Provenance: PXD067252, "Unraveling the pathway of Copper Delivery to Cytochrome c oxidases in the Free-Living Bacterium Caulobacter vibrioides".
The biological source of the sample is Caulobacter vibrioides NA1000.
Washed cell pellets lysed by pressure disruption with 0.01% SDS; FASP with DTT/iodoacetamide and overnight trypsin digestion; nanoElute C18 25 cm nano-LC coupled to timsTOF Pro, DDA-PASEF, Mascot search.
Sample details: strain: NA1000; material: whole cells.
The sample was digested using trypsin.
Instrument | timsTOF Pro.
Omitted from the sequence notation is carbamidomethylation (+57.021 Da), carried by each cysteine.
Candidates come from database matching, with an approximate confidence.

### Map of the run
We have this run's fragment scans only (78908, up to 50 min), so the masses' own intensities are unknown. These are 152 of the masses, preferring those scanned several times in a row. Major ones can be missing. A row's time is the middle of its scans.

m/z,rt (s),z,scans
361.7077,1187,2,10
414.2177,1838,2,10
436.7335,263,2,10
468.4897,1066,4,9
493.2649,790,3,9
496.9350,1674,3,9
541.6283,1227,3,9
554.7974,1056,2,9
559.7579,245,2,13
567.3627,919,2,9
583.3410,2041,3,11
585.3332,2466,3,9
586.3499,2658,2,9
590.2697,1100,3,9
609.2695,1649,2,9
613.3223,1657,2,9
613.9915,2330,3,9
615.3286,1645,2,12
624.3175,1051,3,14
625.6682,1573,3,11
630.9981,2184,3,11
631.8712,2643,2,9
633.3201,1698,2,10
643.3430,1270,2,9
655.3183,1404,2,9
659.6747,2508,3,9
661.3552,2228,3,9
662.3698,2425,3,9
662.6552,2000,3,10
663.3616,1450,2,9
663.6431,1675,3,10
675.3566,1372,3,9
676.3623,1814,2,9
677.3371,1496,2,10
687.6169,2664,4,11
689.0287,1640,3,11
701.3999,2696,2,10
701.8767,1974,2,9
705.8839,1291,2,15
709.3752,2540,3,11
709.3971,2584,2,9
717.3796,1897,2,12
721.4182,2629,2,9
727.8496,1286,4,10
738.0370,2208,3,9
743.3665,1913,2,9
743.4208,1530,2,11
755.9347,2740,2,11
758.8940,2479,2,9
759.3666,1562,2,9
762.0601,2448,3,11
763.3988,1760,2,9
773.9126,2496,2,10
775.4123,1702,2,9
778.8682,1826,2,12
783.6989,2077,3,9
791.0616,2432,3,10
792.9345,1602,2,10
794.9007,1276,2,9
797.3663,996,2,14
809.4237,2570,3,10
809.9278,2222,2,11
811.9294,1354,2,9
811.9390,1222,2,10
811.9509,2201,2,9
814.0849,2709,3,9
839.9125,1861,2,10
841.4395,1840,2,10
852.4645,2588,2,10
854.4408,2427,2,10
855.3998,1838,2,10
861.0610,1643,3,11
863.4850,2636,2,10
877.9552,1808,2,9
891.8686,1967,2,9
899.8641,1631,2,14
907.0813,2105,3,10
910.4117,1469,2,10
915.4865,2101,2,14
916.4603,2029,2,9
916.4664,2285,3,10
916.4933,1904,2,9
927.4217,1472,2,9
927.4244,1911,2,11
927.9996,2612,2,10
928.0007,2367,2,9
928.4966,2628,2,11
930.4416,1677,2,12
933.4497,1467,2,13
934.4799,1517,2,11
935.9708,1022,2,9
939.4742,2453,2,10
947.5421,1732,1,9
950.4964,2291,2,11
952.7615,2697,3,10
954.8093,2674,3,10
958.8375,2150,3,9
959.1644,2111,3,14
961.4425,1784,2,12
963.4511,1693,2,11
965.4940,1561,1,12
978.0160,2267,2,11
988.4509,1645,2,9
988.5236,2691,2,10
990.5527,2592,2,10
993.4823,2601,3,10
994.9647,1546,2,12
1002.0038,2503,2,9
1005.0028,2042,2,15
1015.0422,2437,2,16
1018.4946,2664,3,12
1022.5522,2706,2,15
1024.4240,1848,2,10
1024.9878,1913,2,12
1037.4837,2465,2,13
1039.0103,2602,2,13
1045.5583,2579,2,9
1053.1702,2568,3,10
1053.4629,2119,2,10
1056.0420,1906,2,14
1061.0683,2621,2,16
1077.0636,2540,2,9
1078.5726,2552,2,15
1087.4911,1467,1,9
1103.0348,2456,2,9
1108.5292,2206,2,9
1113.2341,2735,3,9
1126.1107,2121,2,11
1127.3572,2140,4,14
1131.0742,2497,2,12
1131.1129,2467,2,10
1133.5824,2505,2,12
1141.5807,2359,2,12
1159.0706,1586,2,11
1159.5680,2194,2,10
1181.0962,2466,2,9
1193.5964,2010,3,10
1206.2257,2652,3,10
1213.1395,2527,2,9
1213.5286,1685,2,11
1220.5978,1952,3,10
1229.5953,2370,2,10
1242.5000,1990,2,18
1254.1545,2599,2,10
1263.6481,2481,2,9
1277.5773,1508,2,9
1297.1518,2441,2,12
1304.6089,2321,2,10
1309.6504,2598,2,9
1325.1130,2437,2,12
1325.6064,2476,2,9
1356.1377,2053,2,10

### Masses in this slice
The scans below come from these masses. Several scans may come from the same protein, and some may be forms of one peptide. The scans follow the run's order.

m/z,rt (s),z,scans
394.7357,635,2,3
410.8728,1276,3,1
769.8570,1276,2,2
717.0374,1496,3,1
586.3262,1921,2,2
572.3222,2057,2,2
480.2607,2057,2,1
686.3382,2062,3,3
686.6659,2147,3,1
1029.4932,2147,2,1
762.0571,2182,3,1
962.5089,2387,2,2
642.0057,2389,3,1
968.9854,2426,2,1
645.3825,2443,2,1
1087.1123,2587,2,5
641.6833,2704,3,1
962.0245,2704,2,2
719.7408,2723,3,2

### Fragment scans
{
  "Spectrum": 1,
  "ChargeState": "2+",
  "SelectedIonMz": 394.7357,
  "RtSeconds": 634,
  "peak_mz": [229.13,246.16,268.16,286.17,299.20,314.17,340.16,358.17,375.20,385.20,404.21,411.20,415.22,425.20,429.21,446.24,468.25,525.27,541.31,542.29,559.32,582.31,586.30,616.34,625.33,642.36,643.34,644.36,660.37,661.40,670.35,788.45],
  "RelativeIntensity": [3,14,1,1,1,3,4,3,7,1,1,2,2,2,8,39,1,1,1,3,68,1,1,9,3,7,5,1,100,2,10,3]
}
Labelled peaks:
660.37 y6
559.32 y5
446.24 y4
246.16 y2
429.21 y4-NH3
375.20 y3
642.36 y6-H2O
643.34 y6-NH3
542.29 y5-NH3
229.13 y2-NH3
358.17 y3-NH3
415.22 internal TIAE
286.17 internal TIA
541.31 y5-H2O
Suggested sequence: KTIAEAR
Estimated probability: 0.99

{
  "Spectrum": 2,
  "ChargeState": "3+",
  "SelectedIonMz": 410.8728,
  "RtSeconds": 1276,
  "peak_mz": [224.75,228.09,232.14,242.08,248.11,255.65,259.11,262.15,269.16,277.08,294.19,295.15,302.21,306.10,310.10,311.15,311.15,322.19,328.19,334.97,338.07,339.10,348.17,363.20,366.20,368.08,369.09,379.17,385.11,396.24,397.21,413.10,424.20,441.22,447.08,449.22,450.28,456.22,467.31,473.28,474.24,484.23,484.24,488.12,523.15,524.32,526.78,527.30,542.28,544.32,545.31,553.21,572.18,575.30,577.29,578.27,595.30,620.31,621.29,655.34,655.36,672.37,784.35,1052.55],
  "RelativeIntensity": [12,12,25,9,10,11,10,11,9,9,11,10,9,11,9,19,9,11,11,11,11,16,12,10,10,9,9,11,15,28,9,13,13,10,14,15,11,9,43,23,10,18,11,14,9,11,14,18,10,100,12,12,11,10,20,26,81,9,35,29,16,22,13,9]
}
Labelled peaks:
621.29 y5
232.14 y2
311.15 y5++
484.23 y4
449.22 y7++
784.35 y6
542.28 y9++
Suggested sequence: FVSLYHHDGR
Estimated probability: 0.90

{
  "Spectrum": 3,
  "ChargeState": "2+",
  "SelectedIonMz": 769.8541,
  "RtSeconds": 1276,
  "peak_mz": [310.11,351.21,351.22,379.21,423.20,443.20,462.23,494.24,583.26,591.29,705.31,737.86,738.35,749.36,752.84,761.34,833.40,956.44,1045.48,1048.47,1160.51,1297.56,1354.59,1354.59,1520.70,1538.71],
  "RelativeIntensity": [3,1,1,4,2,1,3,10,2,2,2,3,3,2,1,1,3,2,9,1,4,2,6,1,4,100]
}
Labelled peaks:
1538.71 precursor
494.24 b5
1045.48 y9
1354.59 y12
1160.51 y10
379.21 b4
462.23 y4
310.11 internal GHD
833.40 y7
1297.56 y11
423.20 internal IGHD
591.29 b6
761.34 precursor-NH3++
Suggested sequence: AIGHDPDEEIEASR
Estimated probability: 0.99

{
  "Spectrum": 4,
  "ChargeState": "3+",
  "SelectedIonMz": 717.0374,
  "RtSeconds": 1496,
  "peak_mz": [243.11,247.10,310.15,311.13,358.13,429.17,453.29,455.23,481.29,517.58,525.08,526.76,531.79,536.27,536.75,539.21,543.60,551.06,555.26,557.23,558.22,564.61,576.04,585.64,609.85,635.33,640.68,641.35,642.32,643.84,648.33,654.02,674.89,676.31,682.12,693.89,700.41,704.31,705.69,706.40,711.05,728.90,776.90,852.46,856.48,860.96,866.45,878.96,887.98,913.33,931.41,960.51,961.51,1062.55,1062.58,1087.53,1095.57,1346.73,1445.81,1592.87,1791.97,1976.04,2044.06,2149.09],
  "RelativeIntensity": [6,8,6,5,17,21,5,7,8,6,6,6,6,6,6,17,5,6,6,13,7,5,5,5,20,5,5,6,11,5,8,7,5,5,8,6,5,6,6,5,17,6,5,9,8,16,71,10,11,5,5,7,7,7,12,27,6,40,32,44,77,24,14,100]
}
Labelled peaks:
2149.09 precursor
1791.97 y16
866.45 y8
1592.87 y14
1346.73 y12
1445.81 y13
1087.53 b10
429.17 b5
609.85 y11++
358.13 b4
860.96 y15++
557.23 b6
1062.58 y10
642.32 b12++
887.98 y16-NH3++
852.46 y15-NH3++
960.51 y17++
704.31 b7
531.79 y10++
931.41 b9
640.68 y17+++
Suggested sequence: DGGQAQFVQRPVPVAHEASR
Estimated probability: 0.90

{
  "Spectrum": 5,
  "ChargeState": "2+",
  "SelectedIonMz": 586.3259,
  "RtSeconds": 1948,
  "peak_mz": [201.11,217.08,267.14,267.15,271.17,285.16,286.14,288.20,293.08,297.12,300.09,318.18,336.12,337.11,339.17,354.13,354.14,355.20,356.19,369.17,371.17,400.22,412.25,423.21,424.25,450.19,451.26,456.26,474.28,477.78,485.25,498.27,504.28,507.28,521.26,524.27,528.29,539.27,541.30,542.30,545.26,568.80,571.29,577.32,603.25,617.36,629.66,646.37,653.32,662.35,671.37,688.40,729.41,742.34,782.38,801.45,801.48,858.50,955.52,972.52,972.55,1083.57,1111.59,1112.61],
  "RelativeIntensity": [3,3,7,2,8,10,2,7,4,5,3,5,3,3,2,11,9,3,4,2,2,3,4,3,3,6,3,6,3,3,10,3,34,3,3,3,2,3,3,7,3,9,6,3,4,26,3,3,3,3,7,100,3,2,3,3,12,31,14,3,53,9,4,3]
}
Labelled peaks:
688.40 y6
972.55 y9
504.28 y4
858.50 y8
617.36 y5
955.52 y9-NH3
801.48 y7
285.16 internal NGI
354.14 b4-NH3
1083.57 y10-NH3
271.17 y2-NH3
288.20 y2
671.37 y6-NH3
297.12 b3-NH3
356.19 internal NGIA
400.22 y3-NH3
217.08 internal SE
577.32 precursor-H2O++
371.17 b4
Suggested sequence: AQNGIALSELR
Estimated probability: 0.99

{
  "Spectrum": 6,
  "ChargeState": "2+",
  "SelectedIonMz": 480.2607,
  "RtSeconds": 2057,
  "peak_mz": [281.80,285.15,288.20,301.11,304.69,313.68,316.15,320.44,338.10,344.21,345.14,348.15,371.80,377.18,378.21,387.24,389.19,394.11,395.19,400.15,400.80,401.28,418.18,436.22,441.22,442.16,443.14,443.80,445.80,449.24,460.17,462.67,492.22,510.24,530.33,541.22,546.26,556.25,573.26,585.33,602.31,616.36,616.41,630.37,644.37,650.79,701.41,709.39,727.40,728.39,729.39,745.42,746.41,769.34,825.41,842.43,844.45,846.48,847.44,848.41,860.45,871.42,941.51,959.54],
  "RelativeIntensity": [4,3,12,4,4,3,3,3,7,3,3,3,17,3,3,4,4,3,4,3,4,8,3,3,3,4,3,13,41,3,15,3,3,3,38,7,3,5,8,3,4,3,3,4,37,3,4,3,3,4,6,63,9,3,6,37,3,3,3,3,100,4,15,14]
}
Labelled peaks:
860.45 y7
745.42 y6
530.33 y4
842.43 y7-H2O
644.37 y5
460.17 internal DTNE
288.20 y2
401.28 y3
541.22 b5-H2O
728.39 y6-NH3
727.40 y6-H2O
345.14 internal TNE
313.68 y5-H2O++
316.15 b3
Suggested sequence: VDTNELIR
Estimated probability: 0.99

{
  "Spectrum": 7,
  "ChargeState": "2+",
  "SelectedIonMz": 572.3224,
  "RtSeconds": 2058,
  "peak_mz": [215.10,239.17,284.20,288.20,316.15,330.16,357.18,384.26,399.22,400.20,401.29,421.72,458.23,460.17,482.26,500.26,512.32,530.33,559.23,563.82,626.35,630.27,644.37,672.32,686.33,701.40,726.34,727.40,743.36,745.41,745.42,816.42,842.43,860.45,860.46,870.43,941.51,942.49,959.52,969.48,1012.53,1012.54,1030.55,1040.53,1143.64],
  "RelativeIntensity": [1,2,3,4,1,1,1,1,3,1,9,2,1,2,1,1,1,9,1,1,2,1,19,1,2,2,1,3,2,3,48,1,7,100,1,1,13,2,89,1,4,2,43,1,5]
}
Against scan 6, the neutral mass is about 184.12 Da heavier. The peaks in common include scan 6's y2, y3, y4, y5, y6 and y7.
Labelled peaks:
860.45 y7
959.52 y8
745.42 y6
1030.55 y9
644.37 y5
941.51 y8-H2O
530.33 y4
401.29 y3
842.43 y7-H2O
1143.64 precursor
288.20 y2
399.22 b4
727.40 y6-H2O
284.20 b3
460.17 internal DTNE
942.49 y8-NH3
743.36 b7
1012.54 y9-H2O
421.72 y7-H2O++
458.23 internal TNEL
316.15 internal VDT
215.10 internal VD
384.26 y3-NH3
512.32 y4-H2O
482.26 b5-H2O
Suggested sequence: IAVDTNELIR
Estimated probability: 0.99

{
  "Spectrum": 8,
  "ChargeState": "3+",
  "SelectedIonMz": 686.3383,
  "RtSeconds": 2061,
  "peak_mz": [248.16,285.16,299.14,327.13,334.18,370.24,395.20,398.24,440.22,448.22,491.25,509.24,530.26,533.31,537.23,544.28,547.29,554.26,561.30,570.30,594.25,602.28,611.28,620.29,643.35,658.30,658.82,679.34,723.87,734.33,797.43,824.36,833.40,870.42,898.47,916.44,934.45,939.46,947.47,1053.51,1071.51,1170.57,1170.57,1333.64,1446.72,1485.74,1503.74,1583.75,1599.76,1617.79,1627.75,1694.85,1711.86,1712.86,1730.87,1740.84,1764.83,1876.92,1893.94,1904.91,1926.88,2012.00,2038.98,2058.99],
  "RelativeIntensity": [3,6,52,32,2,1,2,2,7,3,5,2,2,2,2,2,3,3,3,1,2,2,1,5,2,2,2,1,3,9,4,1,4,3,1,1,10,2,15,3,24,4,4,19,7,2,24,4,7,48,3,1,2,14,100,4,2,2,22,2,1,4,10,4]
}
Labelled peaks:
1730.87 y16
299.14 a2
1617.79 y15
327.13 b2
1071.51 y10
1503.74 y14
1893.94 y17
1333.64 y12
947.47 y17++
1712.86 y16-H2O
934.45 y9
734.33 y7
440.22 b3
1446.72 y13
285.16 internal LNG
491.25 y5
620.29 y6
833.40 y8
1170.57 y11
723.87 y13++
448.22 internal YLNG
554.26 b4
1053.51 y10-H2O
1485.74 y14-H2O
658.82 y12-NH3++
1876.92 y17-NH3
602.28 y6-H2O
334.18 internal GLY
537.23 b4-NH3
398.24 internal LNGL
594.25 b5-NH3
916.44 y9-H2O
611.28 b5
Suggested sequence: YYLNGLYVHTVNEGGETK
Estimated probability: 0.99

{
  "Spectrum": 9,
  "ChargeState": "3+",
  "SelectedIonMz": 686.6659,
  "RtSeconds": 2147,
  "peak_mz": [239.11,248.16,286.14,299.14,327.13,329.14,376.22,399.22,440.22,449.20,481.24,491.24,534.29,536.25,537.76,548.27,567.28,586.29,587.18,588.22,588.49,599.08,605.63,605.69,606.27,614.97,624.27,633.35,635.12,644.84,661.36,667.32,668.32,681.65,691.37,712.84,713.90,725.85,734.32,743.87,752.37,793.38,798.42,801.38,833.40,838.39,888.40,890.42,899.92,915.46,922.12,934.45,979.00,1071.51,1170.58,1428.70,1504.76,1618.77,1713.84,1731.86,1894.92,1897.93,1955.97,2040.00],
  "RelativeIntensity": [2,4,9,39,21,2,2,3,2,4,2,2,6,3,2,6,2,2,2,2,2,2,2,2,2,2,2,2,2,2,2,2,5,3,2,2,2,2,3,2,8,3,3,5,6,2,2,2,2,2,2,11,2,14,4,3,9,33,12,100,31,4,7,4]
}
Relative to scan 8, the neutral mass is about 0.98 Da heavier. The peaks in common include that scan's b2, b3, y5, y7, y8, y9, y10 and y11. Shifted by that mass: that scan's y15 to 1618.77, y16 to 1731.86, y17 to 1894.92.
Labelled peaks:
1731.86 y16
299.14 a2
1618.77 y15
1894.92 y17
327.13 b2
1071.51 y10
1713.84 y16-H2O
934.45 y9
286.14 internal LN(deam)G
752.37 y14++
833.40 y8
801.38 y15-NH3++
449.20 internal YLN(deam)G
1170.58 y11
248.16 y2
536.25 y10++
734.32 y7
1428.70 y13-H2O
399.22 internal LN(deam)GL
667.32 y12++
491.24 y5
743.87 y14-NH3++
888.40 b7
239.11 internal HT
440.22 b3
Suggested sequence: YYLN(deam)GLYVHTVNEGGETK
Estimated probability: 0.99

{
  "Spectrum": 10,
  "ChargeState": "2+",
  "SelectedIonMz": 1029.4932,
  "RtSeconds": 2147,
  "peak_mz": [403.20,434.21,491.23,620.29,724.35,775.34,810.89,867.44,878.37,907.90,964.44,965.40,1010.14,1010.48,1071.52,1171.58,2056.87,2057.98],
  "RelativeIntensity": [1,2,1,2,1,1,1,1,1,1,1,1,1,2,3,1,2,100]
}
Labelled peaks:
2057.98 precursor
1071.52 y10
620.29 y6
Suggested sequence: YYLN(deam)GLYVHTVNEGGETK
Estimated probability: 0.40
Alternatives: YYLNGLYVHTVN(deam)EGGETK, probability 0.05

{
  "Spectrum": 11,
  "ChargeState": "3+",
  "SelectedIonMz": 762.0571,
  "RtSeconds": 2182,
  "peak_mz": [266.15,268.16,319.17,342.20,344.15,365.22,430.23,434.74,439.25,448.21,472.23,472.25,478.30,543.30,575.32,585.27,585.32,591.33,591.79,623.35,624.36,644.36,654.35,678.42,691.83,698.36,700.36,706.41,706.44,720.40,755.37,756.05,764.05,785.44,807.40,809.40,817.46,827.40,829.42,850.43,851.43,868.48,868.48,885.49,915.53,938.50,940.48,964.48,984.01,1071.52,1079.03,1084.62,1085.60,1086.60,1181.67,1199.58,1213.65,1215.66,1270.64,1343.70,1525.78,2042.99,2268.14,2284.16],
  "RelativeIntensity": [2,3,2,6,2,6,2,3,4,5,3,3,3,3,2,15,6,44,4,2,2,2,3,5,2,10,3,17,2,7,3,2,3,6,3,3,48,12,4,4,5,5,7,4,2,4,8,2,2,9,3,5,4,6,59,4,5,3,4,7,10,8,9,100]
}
Labelled peaks:
2284.16 precursor
585.27 y5
827.40 y7
698.36 y6
1071.52 y9
2042.99 y18
940.48 y8
585.32 b5
785.44 b7
868.48 b8-H2O
1213.65 b11
448.21 y4
1270.64 y11
1199.58 y10
591.79 y10-NH3++
850.43 y15++
1085.60 b10
434.74 b8-H2O++
472.25 b4
654.35 b6-H2O
543.30 b10++
809.40 y7-H2O
430.23 internal SITQ
319.17 y3
756.05 precursor-H2O+++
964.48 y17++
344.15 internal LDD
Suggested sequence: KLDDLSITQAQMLELHEGSR
Estimated probability: 0.99

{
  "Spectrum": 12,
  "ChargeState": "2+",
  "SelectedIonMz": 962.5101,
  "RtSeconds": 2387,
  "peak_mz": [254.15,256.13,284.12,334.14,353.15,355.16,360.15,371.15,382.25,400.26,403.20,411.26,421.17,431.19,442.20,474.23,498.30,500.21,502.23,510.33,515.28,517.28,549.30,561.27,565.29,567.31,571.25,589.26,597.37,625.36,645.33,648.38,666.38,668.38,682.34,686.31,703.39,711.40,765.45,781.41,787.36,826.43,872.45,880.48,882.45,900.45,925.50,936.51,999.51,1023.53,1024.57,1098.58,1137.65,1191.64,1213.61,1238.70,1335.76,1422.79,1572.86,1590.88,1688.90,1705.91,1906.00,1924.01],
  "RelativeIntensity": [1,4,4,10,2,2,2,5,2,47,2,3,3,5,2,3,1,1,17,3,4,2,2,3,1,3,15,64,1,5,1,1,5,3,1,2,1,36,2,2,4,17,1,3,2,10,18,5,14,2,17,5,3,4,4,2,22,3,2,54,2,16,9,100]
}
Labelled peaks:
1924.01 precursor
589.26 b6
1590.88 y16
400.26 y4
711.40 y7
1335.76 y13
925.50 y9
1024.57 y10
502.23 b5
826.43 y8
1705.91 y17
571.25 b6-H2O
999.51 b10
900.45 b9
334.14 b3
625.36 internal PTLVVD
1098.58 b11
431.19 b4
371.15 internal DPAS
787.36 b8
1213.61 b12
256.13 internal PAS
515.28 y5
1422.79 y14
474.23 a5
567.31 internal PASPTL
1137.65 y11
561.27 a6
668.38 y13++
411.26 internal PTLV
510.33 internal PTLVV
1572.86 y16-H2O
686.31 b7
403.20 a4
1238.70 y12
254.15 internal PGV
872.45 a9
Suggested sequence: FADPASPTLVVDPVDPGVK
Estimated probability: 0.99

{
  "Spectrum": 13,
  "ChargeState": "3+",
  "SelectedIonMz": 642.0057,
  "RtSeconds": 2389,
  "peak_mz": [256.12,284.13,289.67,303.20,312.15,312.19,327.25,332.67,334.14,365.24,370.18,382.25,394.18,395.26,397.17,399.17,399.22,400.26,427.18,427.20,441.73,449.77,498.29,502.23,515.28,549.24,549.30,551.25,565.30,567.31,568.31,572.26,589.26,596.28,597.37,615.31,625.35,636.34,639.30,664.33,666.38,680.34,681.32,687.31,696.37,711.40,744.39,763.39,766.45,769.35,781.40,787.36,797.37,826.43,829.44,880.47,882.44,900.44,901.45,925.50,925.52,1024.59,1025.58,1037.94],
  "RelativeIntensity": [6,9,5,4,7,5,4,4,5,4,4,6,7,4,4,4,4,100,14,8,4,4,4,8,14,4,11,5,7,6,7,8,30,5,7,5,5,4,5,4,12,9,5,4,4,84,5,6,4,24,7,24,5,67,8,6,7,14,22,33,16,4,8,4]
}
Same neutral mass as scan 12, in a different charge state and at about the same time. Shared peaks include that scan's b6, b8, b9, y4, y5, y7, y8 and y9.
Labelled peaks:
400.26 y4
711.40 y7
826.43 y8
925.50 y9
589.26 b6
769.35 b8-H2O
787.36 b8
900.44 b9
427.18 internal DPVD
515.28 y5
284.13 internal ADP
502.23 b5
882.44 b9-H2O
312.15 internal VDP
565.30 internal PVDPGV
880.47 y18-NH3++
567.31 internal PASPTL
334.14 b3
625.35 internal PTLVVD
636.34 precursor-NH3+++
303.20 y3
Suggested sequence: FADPASPTLVVDPVDPGVK
Estimated probability: 0.99

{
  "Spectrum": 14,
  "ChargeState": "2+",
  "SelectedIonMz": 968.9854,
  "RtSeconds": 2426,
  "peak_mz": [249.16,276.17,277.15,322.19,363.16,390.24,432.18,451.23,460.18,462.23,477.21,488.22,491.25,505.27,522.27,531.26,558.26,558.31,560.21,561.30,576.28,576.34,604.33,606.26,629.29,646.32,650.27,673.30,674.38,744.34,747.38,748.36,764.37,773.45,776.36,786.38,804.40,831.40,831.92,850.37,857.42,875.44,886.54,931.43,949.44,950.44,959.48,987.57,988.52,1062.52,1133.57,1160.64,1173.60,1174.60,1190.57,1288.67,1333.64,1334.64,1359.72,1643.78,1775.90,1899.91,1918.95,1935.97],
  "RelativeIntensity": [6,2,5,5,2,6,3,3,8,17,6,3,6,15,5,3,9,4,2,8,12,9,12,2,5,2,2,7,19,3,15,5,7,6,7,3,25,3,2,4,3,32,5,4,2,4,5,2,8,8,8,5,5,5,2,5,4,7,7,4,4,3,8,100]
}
Labelled peaks:
875.44 y8
804.40 y7
505.27 b4
747.38 y6
604.33 b5
576.34 a5
988.52 y9
1133.57 b10
1062.52 b9
764.37 b6
249.16 a2
390.24 b3
1174.60 y11 iso1
322.19 y2
277.15 b2
522.27 y4
1173.60 y11
1643.78 y15-NH3
931.43 b8-H2O
1333.64 y12
488.22 internal LDVC
857.42 y8-H2O
451.23 y3
949.44 b8
1190.57 b11
Suggested sequence: YLLDVCGQIAGPQAEFR
Estimated probability: 0.99
Probable second peptide in the scan: TGFGNVAEGDTLVLVGETR (2+), giving y2 276.17, b4 363.16, y4 462.23, b5 477.21, y5 561.30, b6 576.28, y6 674.38, y7 773.45, b8 776.36, y8 886.54, y12 1288.67, y13 1359.72

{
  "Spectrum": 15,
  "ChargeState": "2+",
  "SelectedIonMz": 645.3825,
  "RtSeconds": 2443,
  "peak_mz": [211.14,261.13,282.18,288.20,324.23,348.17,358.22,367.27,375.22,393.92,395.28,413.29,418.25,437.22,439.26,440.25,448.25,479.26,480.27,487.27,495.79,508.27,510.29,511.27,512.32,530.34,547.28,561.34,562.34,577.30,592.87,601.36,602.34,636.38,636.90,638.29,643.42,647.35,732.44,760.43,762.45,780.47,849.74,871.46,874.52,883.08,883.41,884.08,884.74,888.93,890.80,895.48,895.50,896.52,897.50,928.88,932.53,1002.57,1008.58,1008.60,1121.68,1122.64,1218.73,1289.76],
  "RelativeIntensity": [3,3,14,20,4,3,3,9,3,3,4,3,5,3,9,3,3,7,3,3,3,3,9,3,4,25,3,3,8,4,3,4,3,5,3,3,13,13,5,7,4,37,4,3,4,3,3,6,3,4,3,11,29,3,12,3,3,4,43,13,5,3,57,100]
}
Labelled peaks:
1289.76 precursor
1218.73 y10
1008.58 y8
780.47 y6
895.50 y7
530.34 y4
288.20 y2
282.18 b3
643.42 y5
647.35 b6
439.26 internal PLLD
510.29 b5
760.43 b7
479.26 internal LLDH
732.44 a7
1121.68 y9
636.38 precursor-H2O++
1002.57 b9
601.36 y10-NH3++
324.23 internal PLL
512.32 y4-H2O
211.14 internal PL
448.25 y7++
495.79 y8-H2O++
561.34 y9++
Suggested sequence: APLLDHLIELR
Estimated probability: 0.99

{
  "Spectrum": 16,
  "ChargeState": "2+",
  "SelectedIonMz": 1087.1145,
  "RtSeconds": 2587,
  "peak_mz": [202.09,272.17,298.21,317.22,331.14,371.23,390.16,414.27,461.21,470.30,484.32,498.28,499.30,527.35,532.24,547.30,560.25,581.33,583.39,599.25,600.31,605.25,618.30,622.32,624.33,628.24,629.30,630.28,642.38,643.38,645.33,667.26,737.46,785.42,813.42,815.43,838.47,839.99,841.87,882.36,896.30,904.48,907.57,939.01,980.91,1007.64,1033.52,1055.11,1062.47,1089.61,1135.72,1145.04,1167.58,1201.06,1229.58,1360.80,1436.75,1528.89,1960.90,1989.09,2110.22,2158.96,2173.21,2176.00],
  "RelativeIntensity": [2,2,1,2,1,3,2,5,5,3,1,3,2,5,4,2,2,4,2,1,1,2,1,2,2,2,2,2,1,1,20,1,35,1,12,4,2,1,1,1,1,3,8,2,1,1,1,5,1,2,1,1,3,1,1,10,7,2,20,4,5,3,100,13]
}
Labelled peaks:
2173.21 precursor
737.46 y7
645.33 b6
813.42 b8
1360.80 y14
907.57 y9
1436.75 b15
461.21 internal LAEM(ox)
1055.11 precursor-CH4SO++
581.33 b6-CH4SO
1989.09 y20
498.28 b5
1167.58 b12
470.30 a5
371.23 y3
583.39 y5
1528.89 y16
272.17 y2
838.47 y17++
484.32 y4
298.21 b3
Suggested sequence: LALAEM(ox)PAPEGAVGIPGVIVPR
Estimated probability: 0.90

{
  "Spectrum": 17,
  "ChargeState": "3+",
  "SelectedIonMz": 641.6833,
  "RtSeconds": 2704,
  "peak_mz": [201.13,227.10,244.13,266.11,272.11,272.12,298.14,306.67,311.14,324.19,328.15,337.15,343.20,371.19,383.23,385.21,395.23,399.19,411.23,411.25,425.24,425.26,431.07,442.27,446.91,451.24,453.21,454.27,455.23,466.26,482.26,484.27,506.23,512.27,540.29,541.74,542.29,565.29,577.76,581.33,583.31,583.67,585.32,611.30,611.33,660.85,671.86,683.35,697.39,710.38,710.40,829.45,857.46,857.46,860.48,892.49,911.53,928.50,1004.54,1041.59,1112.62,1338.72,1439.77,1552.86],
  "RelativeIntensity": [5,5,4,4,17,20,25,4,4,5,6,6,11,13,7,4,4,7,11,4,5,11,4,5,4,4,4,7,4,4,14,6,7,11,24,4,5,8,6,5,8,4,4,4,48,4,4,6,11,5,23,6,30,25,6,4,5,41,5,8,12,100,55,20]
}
Labelled peaks:
1338.72 y12
1439.77 y13
611.33 y5
928.50 y8
298.14 internal PEA
857.46 y7
540.29 y4
710.40 y6
272.12 b3
1552.86 y14
482.26 internal PEALA
371.19 b4
1112.62 y10
411.23 internal PEAL
343.20 a4
425.26 y3
1041.59 y9
399.19 internal TPEA
484.27 b5
328.15 internal TPE
227.10 internal PE
660.85 y12-H2O++
385.21 internal EALA
466.26 b5-H2O
244.13 a3
585.32 b6
Suggested sequence: AAEVLTPEALAFVADLHR
Estimated probability: 0.99

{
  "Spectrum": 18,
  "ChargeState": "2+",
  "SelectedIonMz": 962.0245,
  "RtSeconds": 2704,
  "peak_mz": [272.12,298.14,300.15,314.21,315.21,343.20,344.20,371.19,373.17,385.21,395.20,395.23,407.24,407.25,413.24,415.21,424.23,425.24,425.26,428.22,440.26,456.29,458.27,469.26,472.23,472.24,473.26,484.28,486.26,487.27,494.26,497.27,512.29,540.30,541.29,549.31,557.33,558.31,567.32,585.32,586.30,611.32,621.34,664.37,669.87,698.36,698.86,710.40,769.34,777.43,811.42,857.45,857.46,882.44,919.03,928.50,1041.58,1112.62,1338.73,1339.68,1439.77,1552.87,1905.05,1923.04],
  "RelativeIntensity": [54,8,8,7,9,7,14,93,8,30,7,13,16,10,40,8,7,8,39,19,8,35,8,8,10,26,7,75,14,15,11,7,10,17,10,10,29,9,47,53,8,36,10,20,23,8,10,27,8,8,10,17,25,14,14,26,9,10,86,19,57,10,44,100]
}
Same neutral mass as scan 17, at another charge and at about the same time. Shared peaks include that scan's y6, y7, y8, y9, y10, y12, y13 and y14.
Labelled peaks:
1923.04 precursor
371.19 b4
1338.73 y12
484.28 b5
1439.77 y13
272.12 b3
585.32 b6
567.32 b6-H2O
413.24 internal AEVL
425.26 y3
611.32 y5
456.29 a5
385.21 internal EALA
557.33 a6
710.40 y6
928.50 y8
857.46 y7
669.87 y12++
664.37 b7-H2O
540.30 y4
882.44 b9
621.34 y11++
1112.62 y10
407.25 y3-H2O
512.29 y9-H2O++
1552.87 y14
811.42 b8
1041.58 y9
314.21 internal VLT
Suggested sequence: AAEVLTPEALAFVADLHR
Estimated probability: 0.99

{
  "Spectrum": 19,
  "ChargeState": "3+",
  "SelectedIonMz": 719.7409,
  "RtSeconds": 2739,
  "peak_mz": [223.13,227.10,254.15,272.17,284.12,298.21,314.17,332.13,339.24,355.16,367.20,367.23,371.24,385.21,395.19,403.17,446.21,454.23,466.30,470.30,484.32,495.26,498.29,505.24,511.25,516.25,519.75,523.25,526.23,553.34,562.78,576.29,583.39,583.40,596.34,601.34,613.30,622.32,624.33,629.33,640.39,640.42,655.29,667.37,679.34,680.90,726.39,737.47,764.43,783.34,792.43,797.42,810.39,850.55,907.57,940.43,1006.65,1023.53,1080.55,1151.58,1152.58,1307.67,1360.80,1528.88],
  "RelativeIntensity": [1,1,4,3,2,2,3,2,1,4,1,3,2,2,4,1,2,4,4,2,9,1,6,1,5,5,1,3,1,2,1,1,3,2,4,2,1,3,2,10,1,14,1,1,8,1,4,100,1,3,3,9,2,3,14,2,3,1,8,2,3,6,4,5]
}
Compared with scan 16, this peptide measures about 16.01 Da lighter. Recurring here: scan 16's y2, y3, y4, y5, y7, y9, y14 and y16. Moved by the same mass: that scan's b8 to 797.42, b12 to 1151.58.
Labelled peaks:
737.47 y7
907.57 y9
640.42 y6
629.33 b6
484.32 y4
797.42 b8
1080.55 b11
1307.67 b14
498.29 b5
511.25 internal PEGAVG
1528.88 y16
254.15 internal PGV
1360.80 y14
395.19 internal PAPE
726.39 b7
355.16 internal APEG
466.30 internal PGVIV
454.23 internal PEGAV
850.55 y8
367.23 internal VGIP
523.25 internal PAPEGA
314.17 internal LAE
272.17 y2
583.39 y5
1006.65 y10
284.12 internal PEG
298.21 b3
470.30 a5
385.21 internal ALAE
1151.58 b12
601.34 a6
371.24 y3
332.13 internal AEM
680.90 y14++
227.10 internal PE
1023.53 b10
Suggested sequence: LALAEMPAPEGAVGIPGVIVPR
Estimated probability: 0.99

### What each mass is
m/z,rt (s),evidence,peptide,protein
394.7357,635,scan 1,KTIAEAR,dnaN
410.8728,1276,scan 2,FVSLYHHDGR,Uncharacterized protein (A0A0H3CAG7)
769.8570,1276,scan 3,AIGHDPDEEIEASR,tatC
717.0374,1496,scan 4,DGGQAQFVQRPVPVAHEASR,ftrA
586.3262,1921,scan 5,AQNGIALSELR,Uncharacterized protein (A0A0H3CAG7)
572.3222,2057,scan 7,IAVDTNELIR,dnaN
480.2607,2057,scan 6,VDTNELIR,dnaN
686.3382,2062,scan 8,YYLNGLYVHTVNEGGETK,dnaN
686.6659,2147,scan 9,YYLN(deam)GLYVHTVNEGGETK,dnaN
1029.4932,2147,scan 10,YYLN(deam)GLYVHTVNEGGETK (only a guess),"dnaN, if the peptide is right"
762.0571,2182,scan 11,KLDDLSITQAQMLELHEGSR,Malate synthase (A0A0H3C7J5)
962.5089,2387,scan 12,FADPASPTLVVDPVDPGVK,dnaN
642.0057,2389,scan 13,FADPASPTLVVDPVDPGVK,dnaN
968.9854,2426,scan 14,YLLDVCGQIAGPQAEFR,dnaN
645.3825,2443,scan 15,APLLDHLIELR,tatC
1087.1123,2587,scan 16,LALAEM(ox)PAPEGAVGIPGVIVPR,dnaN
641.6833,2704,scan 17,AAEVLTPEALAFVADLHR,Malate synthase (A0A0H3C7J5)
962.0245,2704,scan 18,AAEVLTPEALAFVADLHR,Malate synthase (A0A0H3C7J5)
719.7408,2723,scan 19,LALAEMPAPEGAVGIPGVIVPR,dnaN

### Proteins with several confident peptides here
- Scans 1, 6, 7, 8, 9, 12, 13, 14, 16 and 19: 7 peptides of Beta sliding clamp (dnaN, B8GXP6). These scans cover residues 129-138, 154-171, 182-210 and 329-364 of its 372 residues. Scan 10 may belong here too.
- Scans 2 and 5: 2 peptides of Uncharacterized protein (CCNA_02363, A0A0H3CAG7). These scans cover residues 17-26 and 88-98 of its 109 residues.
- Scans 3 and 15: 2 peptides of Sec-independent protein translocase protein TatC (tatC, A0A0H3CB23). These scans cover residues 4-28 of its 300 residues.
- Scans 11, 17 and 18: 2 peptides of Malate synthase (CCNA_01843, A0A0H3C7J5). These scans cover residues 19-36 and 392-411 of its 525 residues.